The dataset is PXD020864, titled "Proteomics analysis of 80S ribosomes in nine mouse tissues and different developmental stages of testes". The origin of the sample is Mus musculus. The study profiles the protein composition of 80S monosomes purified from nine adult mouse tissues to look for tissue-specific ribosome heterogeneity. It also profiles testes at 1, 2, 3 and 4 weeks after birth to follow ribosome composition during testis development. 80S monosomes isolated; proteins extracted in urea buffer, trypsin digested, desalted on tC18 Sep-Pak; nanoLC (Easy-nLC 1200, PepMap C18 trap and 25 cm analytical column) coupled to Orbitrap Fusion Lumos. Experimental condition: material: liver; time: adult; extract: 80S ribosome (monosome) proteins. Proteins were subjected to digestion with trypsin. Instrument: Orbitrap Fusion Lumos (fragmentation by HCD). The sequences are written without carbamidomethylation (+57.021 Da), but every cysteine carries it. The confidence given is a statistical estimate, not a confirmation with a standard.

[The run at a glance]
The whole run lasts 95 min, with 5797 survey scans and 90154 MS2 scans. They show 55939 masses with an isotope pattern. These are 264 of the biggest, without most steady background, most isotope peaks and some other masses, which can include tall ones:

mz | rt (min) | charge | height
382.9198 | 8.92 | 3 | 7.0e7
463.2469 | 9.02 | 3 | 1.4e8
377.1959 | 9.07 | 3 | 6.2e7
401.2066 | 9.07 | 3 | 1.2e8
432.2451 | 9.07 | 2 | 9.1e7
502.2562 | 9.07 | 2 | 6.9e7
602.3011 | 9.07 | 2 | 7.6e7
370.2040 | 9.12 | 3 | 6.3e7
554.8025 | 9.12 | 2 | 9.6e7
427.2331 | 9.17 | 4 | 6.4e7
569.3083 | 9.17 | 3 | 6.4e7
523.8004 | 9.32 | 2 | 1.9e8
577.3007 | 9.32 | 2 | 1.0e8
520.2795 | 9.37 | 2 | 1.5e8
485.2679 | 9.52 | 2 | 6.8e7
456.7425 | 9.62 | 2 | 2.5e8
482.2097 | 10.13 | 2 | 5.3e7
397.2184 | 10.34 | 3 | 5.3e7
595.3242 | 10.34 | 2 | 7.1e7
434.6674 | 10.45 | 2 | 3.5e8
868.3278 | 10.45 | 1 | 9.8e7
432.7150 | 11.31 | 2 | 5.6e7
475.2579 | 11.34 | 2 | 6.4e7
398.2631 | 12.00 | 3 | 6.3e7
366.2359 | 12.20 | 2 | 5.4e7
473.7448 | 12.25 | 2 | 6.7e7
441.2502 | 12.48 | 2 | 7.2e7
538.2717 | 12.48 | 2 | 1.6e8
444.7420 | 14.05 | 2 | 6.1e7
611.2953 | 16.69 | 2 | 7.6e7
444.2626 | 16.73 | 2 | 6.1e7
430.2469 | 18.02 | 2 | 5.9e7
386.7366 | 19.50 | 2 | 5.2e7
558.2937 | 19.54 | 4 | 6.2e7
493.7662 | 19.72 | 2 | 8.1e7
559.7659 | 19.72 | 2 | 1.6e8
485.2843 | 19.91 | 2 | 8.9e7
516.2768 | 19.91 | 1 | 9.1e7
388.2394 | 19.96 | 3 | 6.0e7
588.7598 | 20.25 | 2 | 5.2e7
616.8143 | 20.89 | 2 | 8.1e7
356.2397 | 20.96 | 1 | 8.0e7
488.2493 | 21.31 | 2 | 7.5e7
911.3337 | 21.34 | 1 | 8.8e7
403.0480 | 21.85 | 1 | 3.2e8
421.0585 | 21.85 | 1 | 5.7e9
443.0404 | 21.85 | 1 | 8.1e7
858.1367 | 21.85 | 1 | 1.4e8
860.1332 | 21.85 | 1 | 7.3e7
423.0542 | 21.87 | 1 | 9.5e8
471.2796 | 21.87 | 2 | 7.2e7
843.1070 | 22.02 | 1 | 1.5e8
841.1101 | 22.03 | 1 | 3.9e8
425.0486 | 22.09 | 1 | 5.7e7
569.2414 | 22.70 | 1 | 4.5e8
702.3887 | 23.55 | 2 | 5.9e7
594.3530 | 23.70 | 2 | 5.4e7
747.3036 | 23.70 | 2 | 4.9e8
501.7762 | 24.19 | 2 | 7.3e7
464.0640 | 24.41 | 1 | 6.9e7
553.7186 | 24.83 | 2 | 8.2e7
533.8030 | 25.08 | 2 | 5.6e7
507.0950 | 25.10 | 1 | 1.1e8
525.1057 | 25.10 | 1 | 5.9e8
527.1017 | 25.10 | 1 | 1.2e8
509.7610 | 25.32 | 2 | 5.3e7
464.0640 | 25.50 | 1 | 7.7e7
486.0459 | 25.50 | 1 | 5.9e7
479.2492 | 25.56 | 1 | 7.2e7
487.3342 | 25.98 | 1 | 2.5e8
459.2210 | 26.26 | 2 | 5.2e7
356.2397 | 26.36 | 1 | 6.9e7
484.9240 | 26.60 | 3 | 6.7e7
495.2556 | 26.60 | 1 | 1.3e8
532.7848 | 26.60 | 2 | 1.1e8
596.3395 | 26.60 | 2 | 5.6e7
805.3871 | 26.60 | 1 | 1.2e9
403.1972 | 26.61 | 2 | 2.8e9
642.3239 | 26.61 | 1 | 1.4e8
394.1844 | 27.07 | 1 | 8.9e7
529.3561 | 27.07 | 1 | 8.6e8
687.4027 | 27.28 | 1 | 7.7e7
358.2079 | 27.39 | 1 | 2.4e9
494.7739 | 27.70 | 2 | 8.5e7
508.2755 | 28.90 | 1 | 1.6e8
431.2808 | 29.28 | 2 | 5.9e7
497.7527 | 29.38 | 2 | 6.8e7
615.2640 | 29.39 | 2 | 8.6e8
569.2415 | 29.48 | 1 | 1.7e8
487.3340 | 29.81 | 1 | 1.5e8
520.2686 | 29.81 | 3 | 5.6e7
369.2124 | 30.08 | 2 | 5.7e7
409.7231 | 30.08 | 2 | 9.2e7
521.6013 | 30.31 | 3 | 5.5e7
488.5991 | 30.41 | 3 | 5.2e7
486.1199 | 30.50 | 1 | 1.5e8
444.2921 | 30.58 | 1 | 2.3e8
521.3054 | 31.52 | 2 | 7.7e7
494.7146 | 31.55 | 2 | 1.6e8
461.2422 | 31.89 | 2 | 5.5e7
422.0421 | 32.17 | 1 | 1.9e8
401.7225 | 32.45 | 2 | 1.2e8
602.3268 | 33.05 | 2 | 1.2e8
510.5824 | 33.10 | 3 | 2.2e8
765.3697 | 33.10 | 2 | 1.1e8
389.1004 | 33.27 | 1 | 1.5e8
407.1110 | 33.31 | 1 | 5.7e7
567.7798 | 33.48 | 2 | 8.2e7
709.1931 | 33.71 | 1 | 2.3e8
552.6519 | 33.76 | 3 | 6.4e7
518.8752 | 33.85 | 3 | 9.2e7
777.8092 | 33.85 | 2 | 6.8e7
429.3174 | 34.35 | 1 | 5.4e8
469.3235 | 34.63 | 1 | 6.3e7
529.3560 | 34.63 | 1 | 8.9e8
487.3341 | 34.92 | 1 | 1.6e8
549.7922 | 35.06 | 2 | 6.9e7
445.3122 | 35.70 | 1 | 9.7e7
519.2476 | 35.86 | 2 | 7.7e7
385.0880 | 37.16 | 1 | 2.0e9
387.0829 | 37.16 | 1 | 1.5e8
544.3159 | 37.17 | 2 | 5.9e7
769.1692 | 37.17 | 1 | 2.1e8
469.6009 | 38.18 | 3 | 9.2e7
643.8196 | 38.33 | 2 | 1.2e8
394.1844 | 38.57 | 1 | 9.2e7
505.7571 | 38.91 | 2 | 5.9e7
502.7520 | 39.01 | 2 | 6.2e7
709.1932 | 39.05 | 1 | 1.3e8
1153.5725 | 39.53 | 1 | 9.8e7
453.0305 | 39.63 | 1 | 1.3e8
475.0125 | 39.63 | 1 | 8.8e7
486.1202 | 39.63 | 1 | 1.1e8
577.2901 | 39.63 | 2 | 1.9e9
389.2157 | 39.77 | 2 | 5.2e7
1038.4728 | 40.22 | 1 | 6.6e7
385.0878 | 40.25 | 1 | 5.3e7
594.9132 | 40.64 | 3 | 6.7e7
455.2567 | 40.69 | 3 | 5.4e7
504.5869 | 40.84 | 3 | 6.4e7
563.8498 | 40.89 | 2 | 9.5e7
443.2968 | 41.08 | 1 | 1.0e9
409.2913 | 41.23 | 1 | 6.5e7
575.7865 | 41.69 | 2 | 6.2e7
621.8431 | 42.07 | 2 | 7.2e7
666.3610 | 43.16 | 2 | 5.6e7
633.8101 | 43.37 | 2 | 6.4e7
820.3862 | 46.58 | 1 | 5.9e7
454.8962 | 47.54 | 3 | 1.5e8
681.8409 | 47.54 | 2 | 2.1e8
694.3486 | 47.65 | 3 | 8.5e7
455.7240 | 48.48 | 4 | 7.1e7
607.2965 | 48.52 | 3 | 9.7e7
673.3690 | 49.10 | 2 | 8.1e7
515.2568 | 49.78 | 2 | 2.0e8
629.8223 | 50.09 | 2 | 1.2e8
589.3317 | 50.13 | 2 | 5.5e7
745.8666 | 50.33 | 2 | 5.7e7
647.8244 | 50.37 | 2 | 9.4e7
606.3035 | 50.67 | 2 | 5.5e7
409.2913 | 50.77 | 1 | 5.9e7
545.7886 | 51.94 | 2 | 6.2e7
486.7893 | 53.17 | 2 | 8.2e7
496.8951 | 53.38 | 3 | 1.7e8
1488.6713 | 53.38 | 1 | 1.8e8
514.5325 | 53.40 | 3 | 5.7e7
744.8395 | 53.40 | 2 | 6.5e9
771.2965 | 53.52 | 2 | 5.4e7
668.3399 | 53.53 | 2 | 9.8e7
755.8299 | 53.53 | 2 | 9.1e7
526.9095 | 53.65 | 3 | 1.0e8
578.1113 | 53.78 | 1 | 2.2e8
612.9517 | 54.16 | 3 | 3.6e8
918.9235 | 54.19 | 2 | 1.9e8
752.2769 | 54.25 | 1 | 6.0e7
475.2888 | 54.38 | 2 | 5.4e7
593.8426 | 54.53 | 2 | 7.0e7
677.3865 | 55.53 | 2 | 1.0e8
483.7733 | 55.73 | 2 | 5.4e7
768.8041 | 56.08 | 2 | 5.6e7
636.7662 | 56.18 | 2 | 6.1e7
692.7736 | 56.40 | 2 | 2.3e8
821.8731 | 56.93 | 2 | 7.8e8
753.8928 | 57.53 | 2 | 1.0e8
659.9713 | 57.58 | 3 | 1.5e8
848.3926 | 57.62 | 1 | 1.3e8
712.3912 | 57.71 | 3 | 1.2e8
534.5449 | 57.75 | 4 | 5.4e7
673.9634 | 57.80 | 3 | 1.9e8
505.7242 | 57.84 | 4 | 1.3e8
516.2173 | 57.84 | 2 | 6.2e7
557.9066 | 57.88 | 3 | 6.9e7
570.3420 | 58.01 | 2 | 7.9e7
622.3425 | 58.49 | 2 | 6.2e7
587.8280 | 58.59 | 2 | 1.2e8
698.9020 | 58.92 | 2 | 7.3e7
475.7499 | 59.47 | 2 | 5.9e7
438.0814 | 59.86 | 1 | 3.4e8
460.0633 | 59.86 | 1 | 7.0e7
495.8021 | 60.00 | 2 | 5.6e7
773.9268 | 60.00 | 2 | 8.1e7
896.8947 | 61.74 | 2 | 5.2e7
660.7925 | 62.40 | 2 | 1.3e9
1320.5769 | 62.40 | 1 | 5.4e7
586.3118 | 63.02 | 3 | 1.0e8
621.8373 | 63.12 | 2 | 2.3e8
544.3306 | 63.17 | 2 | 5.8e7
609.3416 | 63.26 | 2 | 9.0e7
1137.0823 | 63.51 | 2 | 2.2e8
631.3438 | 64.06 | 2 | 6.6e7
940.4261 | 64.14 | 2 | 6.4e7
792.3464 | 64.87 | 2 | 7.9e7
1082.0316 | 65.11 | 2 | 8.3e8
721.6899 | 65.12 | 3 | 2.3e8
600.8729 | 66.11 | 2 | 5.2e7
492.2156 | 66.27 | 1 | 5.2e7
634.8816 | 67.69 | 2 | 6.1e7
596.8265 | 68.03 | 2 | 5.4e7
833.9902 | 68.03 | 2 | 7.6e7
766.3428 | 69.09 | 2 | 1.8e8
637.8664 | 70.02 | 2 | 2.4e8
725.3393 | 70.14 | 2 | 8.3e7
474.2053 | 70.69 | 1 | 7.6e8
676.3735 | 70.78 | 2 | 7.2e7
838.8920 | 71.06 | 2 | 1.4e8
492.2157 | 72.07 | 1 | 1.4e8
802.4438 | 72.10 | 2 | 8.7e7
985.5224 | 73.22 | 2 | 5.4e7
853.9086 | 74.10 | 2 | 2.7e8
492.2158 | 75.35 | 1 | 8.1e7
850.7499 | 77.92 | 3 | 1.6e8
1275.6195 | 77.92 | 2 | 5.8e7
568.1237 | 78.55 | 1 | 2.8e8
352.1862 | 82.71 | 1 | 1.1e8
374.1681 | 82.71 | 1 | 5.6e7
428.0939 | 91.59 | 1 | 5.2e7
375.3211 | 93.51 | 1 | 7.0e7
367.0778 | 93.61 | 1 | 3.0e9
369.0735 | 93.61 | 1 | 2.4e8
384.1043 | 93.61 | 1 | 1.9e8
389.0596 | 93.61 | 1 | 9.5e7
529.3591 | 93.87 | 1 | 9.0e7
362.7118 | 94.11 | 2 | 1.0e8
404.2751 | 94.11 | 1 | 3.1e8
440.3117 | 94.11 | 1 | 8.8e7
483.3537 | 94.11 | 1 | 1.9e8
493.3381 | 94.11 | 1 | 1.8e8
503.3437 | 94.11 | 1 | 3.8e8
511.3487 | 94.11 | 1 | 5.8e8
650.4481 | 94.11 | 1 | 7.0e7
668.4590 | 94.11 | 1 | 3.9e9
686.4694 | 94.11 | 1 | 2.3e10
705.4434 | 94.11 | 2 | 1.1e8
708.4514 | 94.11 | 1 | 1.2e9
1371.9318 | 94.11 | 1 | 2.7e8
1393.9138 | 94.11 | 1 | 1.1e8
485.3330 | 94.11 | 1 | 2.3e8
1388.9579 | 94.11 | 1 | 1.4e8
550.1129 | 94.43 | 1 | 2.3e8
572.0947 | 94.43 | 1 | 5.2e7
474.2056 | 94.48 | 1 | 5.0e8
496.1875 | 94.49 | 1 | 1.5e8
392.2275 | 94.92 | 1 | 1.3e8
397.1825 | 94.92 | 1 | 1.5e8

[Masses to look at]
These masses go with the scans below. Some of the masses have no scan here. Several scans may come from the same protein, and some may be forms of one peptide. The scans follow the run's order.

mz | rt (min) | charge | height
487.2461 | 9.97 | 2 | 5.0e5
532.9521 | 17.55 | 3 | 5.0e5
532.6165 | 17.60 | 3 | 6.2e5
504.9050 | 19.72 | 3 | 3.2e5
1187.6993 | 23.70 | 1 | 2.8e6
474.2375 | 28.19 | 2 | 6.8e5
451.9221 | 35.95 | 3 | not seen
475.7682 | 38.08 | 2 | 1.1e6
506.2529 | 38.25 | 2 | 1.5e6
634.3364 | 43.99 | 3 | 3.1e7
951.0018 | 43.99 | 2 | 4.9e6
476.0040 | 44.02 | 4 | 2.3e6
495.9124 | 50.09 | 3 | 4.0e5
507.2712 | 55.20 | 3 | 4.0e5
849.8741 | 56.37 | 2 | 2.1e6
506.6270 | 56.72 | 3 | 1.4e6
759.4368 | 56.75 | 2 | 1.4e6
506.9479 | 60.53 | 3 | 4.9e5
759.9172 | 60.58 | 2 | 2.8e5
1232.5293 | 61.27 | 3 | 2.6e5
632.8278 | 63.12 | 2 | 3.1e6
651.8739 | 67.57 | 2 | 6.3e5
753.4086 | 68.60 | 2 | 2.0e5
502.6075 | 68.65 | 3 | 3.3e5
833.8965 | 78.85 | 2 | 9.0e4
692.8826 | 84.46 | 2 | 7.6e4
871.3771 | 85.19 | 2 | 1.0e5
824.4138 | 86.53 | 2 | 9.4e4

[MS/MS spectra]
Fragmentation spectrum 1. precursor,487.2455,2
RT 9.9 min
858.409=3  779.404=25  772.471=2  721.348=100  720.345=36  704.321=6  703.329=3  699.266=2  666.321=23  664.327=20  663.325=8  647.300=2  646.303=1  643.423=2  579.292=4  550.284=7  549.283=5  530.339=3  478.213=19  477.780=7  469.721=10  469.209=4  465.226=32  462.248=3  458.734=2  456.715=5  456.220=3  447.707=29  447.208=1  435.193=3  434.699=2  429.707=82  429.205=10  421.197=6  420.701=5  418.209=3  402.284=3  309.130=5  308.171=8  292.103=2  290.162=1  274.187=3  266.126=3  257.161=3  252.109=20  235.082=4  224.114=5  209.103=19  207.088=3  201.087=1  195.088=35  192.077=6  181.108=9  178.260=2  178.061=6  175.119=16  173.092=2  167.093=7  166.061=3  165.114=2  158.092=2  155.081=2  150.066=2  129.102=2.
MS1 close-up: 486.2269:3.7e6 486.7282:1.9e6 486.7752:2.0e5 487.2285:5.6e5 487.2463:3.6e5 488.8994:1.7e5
Candidates, best first:
* GHLSGSPYR, secure, 99%
Source protein: Transferrin receptor protein 2 (Tfr2, Q9JKX3)
Peak identities:
158.092  y1-NH3
167.093  a2
175.119  y1
195.088  b2
290.162  b3-H2O
308.171  b3
418.209  y3-NH3
458.734  y8 2+
579.292  y5
666.321  y6
779.404  y7

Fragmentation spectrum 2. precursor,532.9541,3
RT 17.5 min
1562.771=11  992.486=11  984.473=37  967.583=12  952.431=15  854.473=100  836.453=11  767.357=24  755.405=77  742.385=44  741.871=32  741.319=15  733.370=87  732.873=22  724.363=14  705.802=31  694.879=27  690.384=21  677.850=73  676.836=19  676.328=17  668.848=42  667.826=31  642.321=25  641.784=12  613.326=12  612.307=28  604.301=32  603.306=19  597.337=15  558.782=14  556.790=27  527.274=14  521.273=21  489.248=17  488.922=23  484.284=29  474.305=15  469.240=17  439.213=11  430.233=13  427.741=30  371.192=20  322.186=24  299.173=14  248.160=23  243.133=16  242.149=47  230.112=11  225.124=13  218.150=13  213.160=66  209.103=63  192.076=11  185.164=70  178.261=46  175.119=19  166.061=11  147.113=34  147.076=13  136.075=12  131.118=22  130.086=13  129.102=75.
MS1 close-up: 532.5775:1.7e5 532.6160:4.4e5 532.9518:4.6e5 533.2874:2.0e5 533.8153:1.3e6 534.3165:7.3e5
Candidates, best first:
* IQELKGSQDKHAEL at M+1, secure, 99%
Source protein: Pyrethroid hydrolase Ces2a (Ces2a, Q8QZR3)
Peak identities:
225.124  b2-NH3
242.149  b2
243.133  y2-H2O
299.173  y5 2+
371.192  b3
469.240  y4
484.284  b4
556.790  y10 2+
597.337  y5
613.326  y11 2+
668.848  y12-H2O 2+
677.850  y12 2+
724.363  b13-NH3 2+
732.873  b13 2+
733.370  y13-NH3 2+
741.871  y13 2+
984.473  y9

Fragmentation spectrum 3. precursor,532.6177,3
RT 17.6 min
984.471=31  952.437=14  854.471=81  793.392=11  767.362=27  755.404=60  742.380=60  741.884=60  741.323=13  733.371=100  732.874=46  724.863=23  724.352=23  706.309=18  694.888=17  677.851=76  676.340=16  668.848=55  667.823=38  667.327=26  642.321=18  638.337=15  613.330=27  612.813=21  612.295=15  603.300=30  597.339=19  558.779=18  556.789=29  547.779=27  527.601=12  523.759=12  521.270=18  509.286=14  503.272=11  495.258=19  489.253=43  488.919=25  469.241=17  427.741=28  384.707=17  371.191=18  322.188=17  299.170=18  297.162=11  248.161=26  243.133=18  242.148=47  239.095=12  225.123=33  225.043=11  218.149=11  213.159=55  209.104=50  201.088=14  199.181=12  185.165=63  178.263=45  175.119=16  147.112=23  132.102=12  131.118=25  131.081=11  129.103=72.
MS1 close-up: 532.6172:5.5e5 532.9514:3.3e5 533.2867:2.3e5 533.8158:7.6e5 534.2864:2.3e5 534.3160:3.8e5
Candidates, best first:
* IQELKGSQDKHAEL, secure, 99%
Source protein: Pyrethroid hydrolase Ces2a (Ces2a, Q8QZR3)
Peak identities:
132.102  y1
225.123  b2-NH3
242.148  b2
243.133  y2-H2O
299.170  y5 2+
371.191  b3
469.241  y4
547.779  y10-H2O 2+
556.789  y10 2+
597.339  y5
613.330  y11 2+
668.848  y12-H2O 2+
677.851  y12 2+
724.352  b13-NH3 2+
732.874  b13 2+
733.371  y13-NH3 2+
741.884  y13 2+
742.380  y13 2+ isotope
984.471  y9

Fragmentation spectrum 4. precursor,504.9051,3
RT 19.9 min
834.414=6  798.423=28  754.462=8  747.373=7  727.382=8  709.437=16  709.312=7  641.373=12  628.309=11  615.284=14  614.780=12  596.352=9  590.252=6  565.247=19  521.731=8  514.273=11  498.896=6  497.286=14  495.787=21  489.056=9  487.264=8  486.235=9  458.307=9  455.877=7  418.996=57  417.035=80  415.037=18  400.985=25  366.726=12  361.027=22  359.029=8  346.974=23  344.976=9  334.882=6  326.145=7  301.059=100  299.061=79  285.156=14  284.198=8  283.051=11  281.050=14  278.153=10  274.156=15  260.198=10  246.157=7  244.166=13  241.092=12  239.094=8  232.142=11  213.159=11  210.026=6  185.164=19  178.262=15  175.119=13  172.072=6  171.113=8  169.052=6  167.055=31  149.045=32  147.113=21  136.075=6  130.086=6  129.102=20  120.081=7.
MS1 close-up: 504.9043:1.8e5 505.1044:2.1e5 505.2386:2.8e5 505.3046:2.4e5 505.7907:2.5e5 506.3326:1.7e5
Candidates, best first:
* NGLVSSEVHNEDGR, probable, 90%
Source protein: Transmembrane protein 106B (Tmem106b, Q80X71)
Peak identities:
172.072  b2
175.119  y1
232.142  y2
285.156  b3
498.896  precursor-H2O 3+
521.731  y9 2+
565.247  y10 2+
590.252  y5
614.780  y11 2+
615.284  y11 2+ isotope

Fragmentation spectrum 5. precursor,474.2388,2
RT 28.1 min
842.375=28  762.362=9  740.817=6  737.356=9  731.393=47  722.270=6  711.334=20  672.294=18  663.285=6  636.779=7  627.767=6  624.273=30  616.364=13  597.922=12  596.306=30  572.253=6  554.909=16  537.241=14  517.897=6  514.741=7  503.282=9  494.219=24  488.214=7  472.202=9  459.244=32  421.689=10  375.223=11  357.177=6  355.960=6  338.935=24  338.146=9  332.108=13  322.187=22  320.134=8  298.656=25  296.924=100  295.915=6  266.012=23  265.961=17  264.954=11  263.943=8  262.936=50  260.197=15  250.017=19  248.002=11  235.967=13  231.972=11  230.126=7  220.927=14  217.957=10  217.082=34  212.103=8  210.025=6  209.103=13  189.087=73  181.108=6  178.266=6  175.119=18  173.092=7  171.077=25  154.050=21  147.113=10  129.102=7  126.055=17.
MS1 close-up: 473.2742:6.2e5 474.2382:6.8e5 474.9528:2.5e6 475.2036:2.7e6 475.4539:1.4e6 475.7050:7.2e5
Candidates, best first:
* SEDLQDLK, secure, 99%
Source protein: Transferrin receptor protein 2 (Tfr2, Q9JKX3)
Peak identities:
129.102  y1-H2O
147.113  y1
189.087  a2
217.082  b2
260.197  y2
332.108  b3
357.177  int DLQ
375.223  y3
472.202  int DLQD
503.282  y4
616.364  y5
731.393  y6
Likely also present: SEEAHAEDSVMDHHFR [z=4] - y1 175.119, y2 322.187, y3 459.244, y4 596.306, y5 711.334, y6 842.375

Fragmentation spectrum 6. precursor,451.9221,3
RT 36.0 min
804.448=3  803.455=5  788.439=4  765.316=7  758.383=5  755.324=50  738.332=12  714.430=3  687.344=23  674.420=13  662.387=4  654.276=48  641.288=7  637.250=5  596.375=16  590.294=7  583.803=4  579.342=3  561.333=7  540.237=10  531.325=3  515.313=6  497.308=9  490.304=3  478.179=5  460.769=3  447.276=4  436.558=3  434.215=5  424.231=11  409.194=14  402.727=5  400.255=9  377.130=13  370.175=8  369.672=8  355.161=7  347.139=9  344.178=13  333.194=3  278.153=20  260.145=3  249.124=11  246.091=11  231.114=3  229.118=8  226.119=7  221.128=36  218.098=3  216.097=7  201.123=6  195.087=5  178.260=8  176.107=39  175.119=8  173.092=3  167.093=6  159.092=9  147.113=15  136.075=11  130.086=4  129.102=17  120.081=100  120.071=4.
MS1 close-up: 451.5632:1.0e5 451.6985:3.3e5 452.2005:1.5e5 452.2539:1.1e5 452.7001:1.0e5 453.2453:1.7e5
Candidates, best first:
* KLTGPVAPQEWK, secure, 99%
Source protein: Transferrin receptor protein 2 (Tfr2, Q9JKX3)
Peak identities:
129.102  y1-H2O
130.086  y1-NH3
147.113  y1
159.092  W immonium
333.194  y2
344.178  y5 2+
400.255  b4
497.308  b5
579.342  b6-NH3
590.294  y4
596.375  b6
687.344  y5
758.383  y6
Likely also present: FTNMMMK [z=2] - b2 249.124, y2 278.153, y3 409.194, y4 540.237, y5 654.276, y6 755.324

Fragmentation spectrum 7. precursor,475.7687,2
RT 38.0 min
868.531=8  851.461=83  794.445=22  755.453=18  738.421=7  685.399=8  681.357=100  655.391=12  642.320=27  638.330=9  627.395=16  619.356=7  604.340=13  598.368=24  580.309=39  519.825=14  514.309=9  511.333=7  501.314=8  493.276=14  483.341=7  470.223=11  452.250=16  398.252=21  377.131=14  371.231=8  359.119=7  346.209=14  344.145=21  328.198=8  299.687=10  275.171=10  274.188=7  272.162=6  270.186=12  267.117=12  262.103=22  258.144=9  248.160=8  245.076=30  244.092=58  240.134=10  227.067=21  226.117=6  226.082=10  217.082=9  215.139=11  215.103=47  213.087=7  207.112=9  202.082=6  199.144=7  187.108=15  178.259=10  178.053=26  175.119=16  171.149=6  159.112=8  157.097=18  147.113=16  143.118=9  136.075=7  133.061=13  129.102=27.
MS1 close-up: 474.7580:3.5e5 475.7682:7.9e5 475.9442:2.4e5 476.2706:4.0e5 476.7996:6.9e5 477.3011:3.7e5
Candidates, best first:
* VGITSFAQK, secure, 99%
Source protein: Transferrin receptor protein 2 (Tfr2, Q9JKX3)
Peak identities:
129.102  a2
147.113  y1
157.097  b2
258.144  y2-NH3
272.162  int GIT
275.171  y2
328.198  y3-H2O
346.209  y3
371.231  b4
493.276  y4
580.309  y5
681.357  y6
794.445  y7
851.461  y8

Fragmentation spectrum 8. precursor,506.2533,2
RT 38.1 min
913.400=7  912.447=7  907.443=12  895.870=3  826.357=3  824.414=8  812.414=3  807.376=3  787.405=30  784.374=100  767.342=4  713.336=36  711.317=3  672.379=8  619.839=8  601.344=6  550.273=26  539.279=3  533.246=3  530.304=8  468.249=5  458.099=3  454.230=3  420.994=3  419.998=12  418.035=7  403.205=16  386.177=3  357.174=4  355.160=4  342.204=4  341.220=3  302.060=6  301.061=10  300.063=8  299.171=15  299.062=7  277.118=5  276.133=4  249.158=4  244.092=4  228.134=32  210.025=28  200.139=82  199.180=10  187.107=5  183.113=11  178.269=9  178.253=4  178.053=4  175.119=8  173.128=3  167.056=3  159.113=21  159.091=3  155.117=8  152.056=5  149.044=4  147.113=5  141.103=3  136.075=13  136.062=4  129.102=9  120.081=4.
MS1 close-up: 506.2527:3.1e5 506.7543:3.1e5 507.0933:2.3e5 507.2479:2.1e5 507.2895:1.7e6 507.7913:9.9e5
Candidates, best first:
* NIAYFGGNR, secure, 99%
Source protein: Pyrethroid hydrolase Ces2a (Ces2a, Q8QZR3)
Peak identities:
120.081  F immonium
136.075  Y immonium
175.119  y1
200.139  a2
228.134  b2
299.171  b3
357.174  y6 2+
386.177  y4-NH3
403.205  y4
533.246  y5-NH3
550.273  y5
713.336  y6
767.342  y7-NH3
784.374  y7

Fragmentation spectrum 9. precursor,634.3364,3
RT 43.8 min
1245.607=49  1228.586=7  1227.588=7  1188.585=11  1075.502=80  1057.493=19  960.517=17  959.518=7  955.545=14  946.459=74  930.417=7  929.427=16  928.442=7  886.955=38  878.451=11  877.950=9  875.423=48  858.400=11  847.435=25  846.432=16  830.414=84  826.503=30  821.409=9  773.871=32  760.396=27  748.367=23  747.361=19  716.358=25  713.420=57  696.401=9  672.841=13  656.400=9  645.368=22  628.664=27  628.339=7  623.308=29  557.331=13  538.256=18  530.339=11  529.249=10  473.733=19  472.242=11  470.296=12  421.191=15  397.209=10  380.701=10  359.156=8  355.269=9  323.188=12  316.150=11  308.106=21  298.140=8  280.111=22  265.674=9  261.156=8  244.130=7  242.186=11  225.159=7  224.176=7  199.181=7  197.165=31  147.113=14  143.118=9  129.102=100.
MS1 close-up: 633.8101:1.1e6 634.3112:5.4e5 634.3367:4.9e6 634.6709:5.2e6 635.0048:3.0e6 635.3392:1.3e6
Candidates, best first:
* KILDSVGIEADDDRLNK, secure, 99%
Source protein: Large ribosomal subunit protein P2 (Rplp2, P99027)
Peak identities:
129.102  y1-H2O
147.113  y1
224.176  b2-H2O
225.159  b2-NH3
242.186  b2
244.130  y2-NH3
261.156  y2
265.674  y4 2+
298.140  int LDS-H2O
316.150  int LDS
323.188  y5 2+
355.269  b3
359.156  int DSVG
380.701  y6 2+
470.296  b4
473.733  y8 2+
529.249  y9-H2O 2+
530.339  y4
538.256  y9 2+
557.331  b5
623.308  y11 2+
628.339  precursor-H2O 3+
628.664  precursor-NH3 3+
645.368  y5
656.400  b6
672.841  y12 2+
713.420  b7
716.358  y13 2+
760.396  y6
773.871  y14 2+
821.409  y15-H2O 2+
826.503  b8
830.414  y15 2+
858.400  y7-NH3
875.423  y7
877.950  b16 2+
878.451  b16 2+ isotope
886.955  y16 2+
928.442  y8-H2O
929.427  y8-NH3
946.459  y8
955.545  b9
1057.493  y9-H2O
1075.502  y9
1188.585  y10
1227.588  y11-H2O
1228.586  y11-NH3
1245.607  y11
Likely also present: CFIVGADNVGSK [z=2] - b2 308.106, b3 421.191, y8 747.361, y9 846.432, y10 959.518

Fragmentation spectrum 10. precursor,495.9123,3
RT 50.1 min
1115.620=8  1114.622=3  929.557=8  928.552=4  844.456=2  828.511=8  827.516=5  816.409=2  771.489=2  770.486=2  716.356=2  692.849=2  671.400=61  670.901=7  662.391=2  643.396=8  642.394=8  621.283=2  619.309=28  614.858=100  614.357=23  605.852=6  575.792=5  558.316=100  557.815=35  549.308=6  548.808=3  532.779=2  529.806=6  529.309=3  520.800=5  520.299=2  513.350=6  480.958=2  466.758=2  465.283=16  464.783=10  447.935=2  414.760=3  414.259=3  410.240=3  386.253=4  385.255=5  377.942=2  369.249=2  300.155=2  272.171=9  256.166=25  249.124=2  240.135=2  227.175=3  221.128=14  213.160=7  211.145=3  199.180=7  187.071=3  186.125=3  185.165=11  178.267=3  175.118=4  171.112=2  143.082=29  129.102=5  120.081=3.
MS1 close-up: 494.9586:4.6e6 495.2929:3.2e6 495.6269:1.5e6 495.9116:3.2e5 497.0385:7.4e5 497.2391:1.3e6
Candidates, best first:
* TFSSMVSNGFRPR, secure, 99%
Source protein: Transferrin receptor protein 2 (Tfr2, Q9JKX3)
Peak identities:
120.081  F immonium
175.118  y1
221.128  a2
249.124  b2
272.171  y2
466.758  y8 2+
558.316  y4-NH3
575.792  y10 2+
619.309  y11 2+
692.849  y12 2+
816.409  y7-NH3

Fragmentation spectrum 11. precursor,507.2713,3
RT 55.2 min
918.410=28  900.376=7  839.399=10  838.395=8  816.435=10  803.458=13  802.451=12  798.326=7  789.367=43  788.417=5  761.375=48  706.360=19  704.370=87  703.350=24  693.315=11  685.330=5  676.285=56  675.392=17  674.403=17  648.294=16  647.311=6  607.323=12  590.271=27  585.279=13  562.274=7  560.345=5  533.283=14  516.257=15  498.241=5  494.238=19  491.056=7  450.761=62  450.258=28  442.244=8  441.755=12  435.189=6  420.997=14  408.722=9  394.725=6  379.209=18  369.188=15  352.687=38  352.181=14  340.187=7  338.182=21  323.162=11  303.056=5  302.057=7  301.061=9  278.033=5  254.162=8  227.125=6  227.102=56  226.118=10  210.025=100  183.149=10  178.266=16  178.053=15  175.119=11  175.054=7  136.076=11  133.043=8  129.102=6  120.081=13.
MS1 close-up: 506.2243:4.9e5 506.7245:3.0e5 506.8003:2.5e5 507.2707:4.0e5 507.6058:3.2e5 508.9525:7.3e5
Candidates, best first:
* LSHDHLLPLDFGR, secure, 99%
Source protein: Transferrin receptor protein 2 (Tfr2, Q9JKX3)
Peak identities:
120.081  F immonium
175.119  y1
338.182  b3
352.181  b6 2+
352.687  y6 2+
379.209  y3
408.722  b7 2+
494.238  y4
562.274  a5
590.271  b5
607.323  y5
685.330  b6-H2O
703.350  b6
704.370  y6
816.435  b7

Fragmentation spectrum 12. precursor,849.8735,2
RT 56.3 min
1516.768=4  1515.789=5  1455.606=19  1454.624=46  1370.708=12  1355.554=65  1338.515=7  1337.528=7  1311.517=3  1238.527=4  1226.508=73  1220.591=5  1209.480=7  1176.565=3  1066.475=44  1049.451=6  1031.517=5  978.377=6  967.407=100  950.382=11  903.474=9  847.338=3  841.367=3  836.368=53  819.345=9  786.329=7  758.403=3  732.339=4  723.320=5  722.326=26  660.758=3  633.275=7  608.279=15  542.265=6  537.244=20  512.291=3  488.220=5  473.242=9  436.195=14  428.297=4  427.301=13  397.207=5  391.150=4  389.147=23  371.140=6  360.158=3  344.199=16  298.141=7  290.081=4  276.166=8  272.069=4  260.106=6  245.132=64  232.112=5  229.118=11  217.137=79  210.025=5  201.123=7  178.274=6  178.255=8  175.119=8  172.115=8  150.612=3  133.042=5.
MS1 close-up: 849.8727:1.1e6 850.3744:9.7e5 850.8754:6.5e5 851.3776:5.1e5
Candidates, best first:
* MIVECVMNNATCTR, secure, 99%
Source protein: Fatty acid-binding protein 5 (Fabp5, Q05816)
Peak identities:
133.042  C(cam) immonium
175.119  y1
201.123  int VE-CO
217.137  a2
229.118  int VE
232.112  int CV-CO
245.132  b2
260.106  int CV
272.069  int EC-H2O
276.166  y2
290.081  int EC
344.199  b3
371.140  int VEC-H2O
389.147  int VEC
436.195  y3
473.242  b4
488.220  int VECV
537.244  y4
608.279  y5
633.275  b5
722.326  y6
732.339  b6
819.345  y7-NH3
836.368  y7
841.367  precursor-NH3 2+
950.382  y8-NH3
967.407  y8
1049.451  y9-NH3
1066.475  y9
1209.480  y10-NH3
1226.508  y10
1337.528  y11-H2O
1338.515  y11-NH3
1355.554  y11
1454.624  y12

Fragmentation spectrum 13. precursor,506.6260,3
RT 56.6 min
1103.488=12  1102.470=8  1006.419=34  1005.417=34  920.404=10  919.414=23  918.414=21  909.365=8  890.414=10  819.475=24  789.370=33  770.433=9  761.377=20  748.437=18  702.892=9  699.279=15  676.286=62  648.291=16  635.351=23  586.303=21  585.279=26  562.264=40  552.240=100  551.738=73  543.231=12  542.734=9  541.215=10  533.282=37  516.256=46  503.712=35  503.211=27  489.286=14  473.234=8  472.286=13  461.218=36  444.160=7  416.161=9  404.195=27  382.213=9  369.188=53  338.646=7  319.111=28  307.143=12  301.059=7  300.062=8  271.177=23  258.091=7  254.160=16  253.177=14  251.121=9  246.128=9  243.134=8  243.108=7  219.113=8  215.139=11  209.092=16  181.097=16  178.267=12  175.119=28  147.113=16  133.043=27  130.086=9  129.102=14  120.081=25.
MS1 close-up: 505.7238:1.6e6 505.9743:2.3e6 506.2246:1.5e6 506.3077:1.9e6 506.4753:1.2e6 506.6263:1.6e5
Candidates, best first:
* SKQEILAINQVFK, probable, 90%
Source protein: Pyrethroid hydrolase Ces2a (Ces2a, Q8QZR3)
Peak identities:
120.081  F immonium
129.102  y1-H2O
130.086  y1-NH3
147.113  y1
473.234  b4
635.351  y5
748.437  y6
770.433  b7
819.475  y7

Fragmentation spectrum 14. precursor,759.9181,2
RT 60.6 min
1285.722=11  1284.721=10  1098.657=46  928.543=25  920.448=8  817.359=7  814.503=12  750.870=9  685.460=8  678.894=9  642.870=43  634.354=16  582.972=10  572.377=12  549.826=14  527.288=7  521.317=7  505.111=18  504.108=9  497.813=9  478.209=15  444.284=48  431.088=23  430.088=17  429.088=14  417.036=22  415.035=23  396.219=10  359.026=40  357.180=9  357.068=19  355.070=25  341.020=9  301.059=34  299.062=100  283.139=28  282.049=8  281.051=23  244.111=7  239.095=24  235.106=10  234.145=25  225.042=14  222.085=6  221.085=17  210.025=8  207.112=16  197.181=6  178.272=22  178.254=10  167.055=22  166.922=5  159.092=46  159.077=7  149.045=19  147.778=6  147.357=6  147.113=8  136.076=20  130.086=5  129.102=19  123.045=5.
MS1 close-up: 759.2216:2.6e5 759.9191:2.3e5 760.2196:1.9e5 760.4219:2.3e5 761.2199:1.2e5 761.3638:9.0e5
Candidates, best first:
* YAWGLNELKPISK, secure, 99%
Source protein: Mannosyl-oligosaccharide 1,2-alpha-mannosidase IA (Man1a1, P45700)
Peak identities:
129.102  y1-H2O
130.086  y1-NH3
136.076  Y immonium
147.113  y1
159.092  W immonium
207.112  a2
234.145  y2
235.106  b2
357.180  int LNE
444.284  y4
478.209  b4
521.317  y9 2+
549.826  y10 2+
572.377  y5
634.354  b11-H2O 2+
642.870  y11 2+
685.460  y6
814.503  y7
817.359  b7-NH3
928.543  y8
1098.657  y10
1284.721  y11
1285.722  y11 isotope

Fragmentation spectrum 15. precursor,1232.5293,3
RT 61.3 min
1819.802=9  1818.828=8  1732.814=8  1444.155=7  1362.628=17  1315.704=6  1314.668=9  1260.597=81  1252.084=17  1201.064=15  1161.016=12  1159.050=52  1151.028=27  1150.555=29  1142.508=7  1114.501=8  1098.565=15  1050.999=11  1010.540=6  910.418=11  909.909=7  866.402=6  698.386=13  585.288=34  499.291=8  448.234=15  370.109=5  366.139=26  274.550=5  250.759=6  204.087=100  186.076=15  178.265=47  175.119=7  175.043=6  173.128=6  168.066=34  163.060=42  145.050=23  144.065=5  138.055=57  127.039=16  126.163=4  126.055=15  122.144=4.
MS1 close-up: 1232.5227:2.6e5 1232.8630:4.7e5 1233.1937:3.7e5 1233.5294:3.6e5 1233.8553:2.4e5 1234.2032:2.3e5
Candidates, best first:
* TVAN[Glycan:HexNAc2Hex6]LSGCEATDSEALIHCLR, probable, 90%
Source protein: Pyrethroid hydrolase Ces2a (Ces2a, Q8QZR3)
Peak identities:
138.055  ox HexNAc fragment
144.065  ox HexNAc fragment
168.066  ox HexNAc-2H2O
173.128  a2
175.119  y1
186.076  ox HexNAc-H2O
204.087  ox HexNAc
366.139  ox HexHexNAc
448.234  y3
499.291  b5
585.288  y4
698.386  y5
866.402  y15 2+
909.909  y16 2+
910.418  y16 2+ isotope
1098.565  y9
1159.050  Y0 2+
1260.597  Y1 2+
1314.668  y11
1732.814  b17
1818.828  y16

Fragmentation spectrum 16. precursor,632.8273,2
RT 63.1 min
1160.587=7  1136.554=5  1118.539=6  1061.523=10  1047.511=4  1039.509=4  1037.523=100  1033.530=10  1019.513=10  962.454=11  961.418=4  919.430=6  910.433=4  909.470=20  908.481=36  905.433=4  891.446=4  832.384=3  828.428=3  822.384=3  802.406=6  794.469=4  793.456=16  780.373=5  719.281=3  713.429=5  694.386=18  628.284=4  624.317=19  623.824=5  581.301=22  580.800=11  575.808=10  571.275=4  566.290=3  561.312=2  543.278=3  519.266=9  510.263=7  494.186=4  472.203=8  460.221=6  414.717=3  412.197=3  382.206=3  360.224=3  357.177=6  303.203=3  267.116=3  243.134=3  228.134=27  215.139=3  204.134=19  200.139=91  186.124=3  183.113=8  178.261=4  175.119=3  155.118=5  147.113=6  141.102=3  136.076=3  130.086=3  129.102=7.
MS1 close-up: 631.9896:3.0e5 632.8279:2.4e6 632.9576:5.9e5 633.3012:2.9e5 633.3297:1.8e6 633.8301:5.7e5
Candidates, best first: unassigned

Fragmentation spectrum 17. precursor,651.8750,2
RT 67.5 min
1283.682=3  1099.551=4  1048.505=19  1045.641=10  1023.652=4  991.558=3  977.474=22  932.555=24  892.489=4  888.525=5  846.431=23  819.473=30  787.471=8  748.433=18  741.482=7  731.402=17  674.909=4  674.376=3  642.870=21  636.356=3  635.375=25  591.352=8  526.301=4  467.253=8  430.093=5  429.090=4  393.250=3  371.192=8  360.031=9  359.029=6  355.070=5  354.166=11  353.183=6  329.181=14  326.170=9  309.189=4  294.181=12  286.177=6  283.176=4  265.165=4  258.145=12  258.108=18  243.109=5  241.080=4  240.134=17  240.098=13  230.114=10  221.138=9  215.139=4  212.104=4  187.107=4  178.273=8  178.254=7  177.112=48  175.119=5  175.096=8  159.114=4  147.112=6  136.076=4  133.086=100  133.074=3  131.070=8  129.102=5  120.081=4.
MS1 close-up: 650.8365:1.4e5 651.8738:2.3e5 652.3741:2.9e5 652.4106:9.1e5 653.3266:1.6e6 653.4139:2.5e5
Against scan 13, the neutral mass is about 215.12 Da lighter. Shared peaks include scan 13's y1, y6 and y7. Moved by the same mass: scan 13's b4 to 258.108 (b2 here).
Candidates, best first:
* QEILAINQVFK, secure, 99%
Source protein: Pyrethroid hydrolase Ces2a (Ces2a, Q8QZR3)
Peak identities:
120.081  F immonium
129.102  y1-H2O
147.112  y1
230.114  a2
240.098  b2-H2O
241.080  b2-NH3
258.108  b2
294.181  y2
353.183  b3-H2O
354.166  b3-NH3
371.192  b3
393.250  y3
467.253  b4-NH3
642.870  precursor-H2O 2+
731.402  y6-NH3
748.433  y6
819.473  y7
892.489  b8-H2O
932.555  y8
991.558  b9-H2O
1045.641  y9

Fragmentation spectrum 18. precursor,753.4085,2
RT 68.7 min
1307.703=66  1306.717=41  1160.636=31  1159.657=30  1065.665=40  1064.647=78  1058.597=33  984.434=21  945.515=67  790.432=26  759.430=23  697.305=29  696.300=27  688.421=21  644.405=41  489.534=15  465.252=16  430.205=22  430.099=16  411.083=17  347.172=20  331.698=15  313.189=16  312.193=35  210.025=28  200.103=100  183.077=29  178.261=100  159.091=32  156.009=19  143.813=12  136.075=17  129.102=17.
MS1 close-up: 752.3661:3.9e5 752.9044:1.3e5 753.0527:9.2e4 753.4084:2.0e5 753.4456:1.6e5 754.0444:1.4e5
Candidates, best first:
* AQFTIWDKLVER, secure, 99%
Source protein: Large ribosomal subunit protein mL39 (Mrpl39, Q9JKF7)
Peak identities:
159.091  W immonium
183.077  b2-NH3
200.103  b2
347.172  b3
430.205  b4-H2O
644.405  y5
759.430  y6
945.515  y7
1058.597  y8
1159.657  y9
1306.717  y10

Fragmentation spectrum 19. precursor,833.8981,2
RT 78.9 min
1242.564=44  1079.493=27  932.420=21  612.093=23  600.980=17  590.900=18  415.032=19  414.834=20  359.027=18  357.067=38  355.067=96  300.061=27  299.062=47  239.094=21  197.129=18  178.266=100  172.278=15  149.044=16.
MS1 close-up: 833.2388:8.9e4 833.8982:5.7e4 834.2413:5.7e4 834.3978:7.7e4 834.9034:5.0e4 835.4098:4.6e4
Candidates, best first:
* IDPVYFDDNWLNR, probable, 90%
Peak identities:
932.420  y7
1079.493  y8
1242.564  y9

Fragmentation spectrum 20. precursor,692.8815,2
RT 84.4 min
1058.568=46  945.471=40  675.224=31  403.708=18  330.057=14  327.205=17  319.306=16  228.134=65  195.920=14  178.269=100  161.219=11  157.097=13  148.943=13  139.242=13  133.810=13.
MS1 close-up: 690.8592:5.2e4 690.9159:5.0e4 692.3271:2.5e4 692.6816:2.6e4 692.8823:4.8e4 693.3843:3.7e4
Candidates, best first:
* [Carbamyl]-LAVLSSSLTHWK, uncertain, 40%
Source protein: Ragulator complex protein LAMTOR1 (Lamtor1, Q9CQ22), if the peptide is right
Peak identities:
157.097  b1
228.134  b2
327.205  b3
945.471  y8
1058.568  y9

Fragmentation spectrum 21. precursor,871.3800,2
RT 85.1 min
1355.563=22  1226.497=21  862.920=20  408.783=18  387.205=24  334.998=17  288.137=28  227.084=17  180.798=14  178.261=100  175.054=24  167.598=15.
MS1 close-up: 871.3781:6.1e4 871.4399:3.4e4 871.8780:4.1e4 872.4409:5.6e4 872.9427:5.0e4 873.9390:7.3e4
Candidates, best first:
* [Carbamyl]-MIVECVMNNATCTR, uncertain, 40%
Source protein: Fatty acid-binding protein 5 (Fabp5, Q05816), if the peptide is right
Peak identities:
175.054  b1
288.137  b2
387.205  b3
1226.497  y10
1355.563  y11

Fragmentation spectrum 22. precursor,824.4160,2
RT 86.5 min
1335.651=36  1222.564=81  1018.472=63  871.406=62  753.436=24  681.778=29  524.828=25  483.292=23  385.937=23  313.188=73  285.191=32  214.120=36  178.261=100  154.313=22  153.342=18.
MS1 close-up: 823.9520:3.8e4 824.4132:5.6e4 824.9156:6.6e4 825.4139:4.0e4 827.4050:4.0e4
Candidates, best first:
* [Carbamyl]-LGVLGFFSTGDQHAR, uncertain, 40%
Source protein: Pyrethroid hydrolase Ces2a (Ces2a, Q8QZR3) (or a close relative), if the peptide is right
Peak identities:
214.120  b2
285.191  a3
313.188  b3
483.292  b5
871.406  y8
1018.472  y9
1222.564  y11
1335.651  y12

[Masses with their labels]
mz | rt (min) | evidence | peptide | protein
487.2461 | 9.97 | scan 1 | GHLSGSPYR | Tfr2
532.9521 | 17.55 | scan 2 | IQELKGSQDKHAEL at M+1 | Ces2a
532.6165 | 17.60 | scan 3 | IQELKGSQDKHAEL | Ces2a
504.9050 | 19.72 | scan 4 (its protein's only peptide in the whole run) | NGLVSSEVHNEDGR | Tmem106b (rests on one peptide)
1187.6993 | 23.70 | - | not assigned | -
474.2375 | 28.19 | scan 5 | SEDLQDLK | Tfr2
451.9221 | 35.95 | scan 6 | KLTGPVAPQEWK | Tfr2
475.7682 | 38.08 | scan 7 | VGITSFAQK | Tfr2
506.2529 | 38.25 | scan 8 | NIAYFGGNR | Ces2a
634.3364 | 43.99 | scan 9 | KILDSVGIEADDDRLNK | Rplp2
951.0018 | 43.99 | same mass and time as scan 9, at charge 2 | KILDSVGIEADDDRLNK | Rplp2
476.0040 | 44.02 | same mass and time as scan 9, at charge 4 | KILDSVGIEADDDRLNK | Rplp2
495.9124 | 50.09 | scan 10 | TFSSMVSNGFRPR | Tfr2
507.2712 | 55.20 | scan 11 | LSHDHLLPLDFGR | Tfr2
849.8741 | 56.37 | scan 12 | MIVECVMNNATCTR | Fabp5
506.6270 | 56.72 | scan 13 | SKQEILAINQVFK | Ces2a
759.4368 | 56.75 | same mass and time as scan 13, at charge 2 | SKQEILAINQVFK | Ces2a
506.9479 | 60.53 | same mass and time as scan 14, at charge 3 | YAWGLNELKPISK | Man1a1
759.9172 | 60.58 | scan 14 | YAWGLNELKPISK | Man1a1
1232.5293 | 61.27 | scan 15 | TVAN[Glycan:HexNAc2Hex6]LSGCEATDSEALIHCLR | Ces2a
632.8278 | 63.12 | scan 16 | not assigned | -
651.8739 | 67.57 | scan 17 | QEILAINQVFK | Ces2a
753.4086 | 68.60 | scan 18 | AQFTIWDKLVER | Mrpl39
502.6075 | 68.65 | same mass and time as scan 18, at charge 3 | AQFTIWDKLVER | Mrpl39
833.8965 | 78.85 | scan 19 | IDPVYFDDNWLNR | -
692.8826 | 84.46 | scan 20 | [Carbamyl]-LAVLSSSLTHWK (only a guess) | Lamtor1, if the peptide is right
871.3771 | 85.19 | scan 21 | [Carbamyl]-MIVECVMNNATCTR (only a guess) | Fabp5, if the peptide is right
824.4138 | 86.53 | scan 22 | [Carbamyl]-LGVLGFFSTGDQHAR (only a guess) | Ces2a (or a close relative), if the peptide is right

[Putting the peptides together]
- Scans 1, 5, 6, 7, 10 and 11: 6 peptides of Transferrin receptor protein 2 (Tfr2, Q9JKX3). These scans cover residues 248-255, 270-278, 365-385, 451-463 and 628-640 of its 798 residues.
- Scans 2, 3, 8, 13, 15 and 17: 5 peptides of Pyrethroid hydrolase Ces2a (Ces2a, Q8QZR3). These scans cover residues 210-218, 272-292, 295-307 and 545-558 of its 558 residues. Scan 22 may belong here too.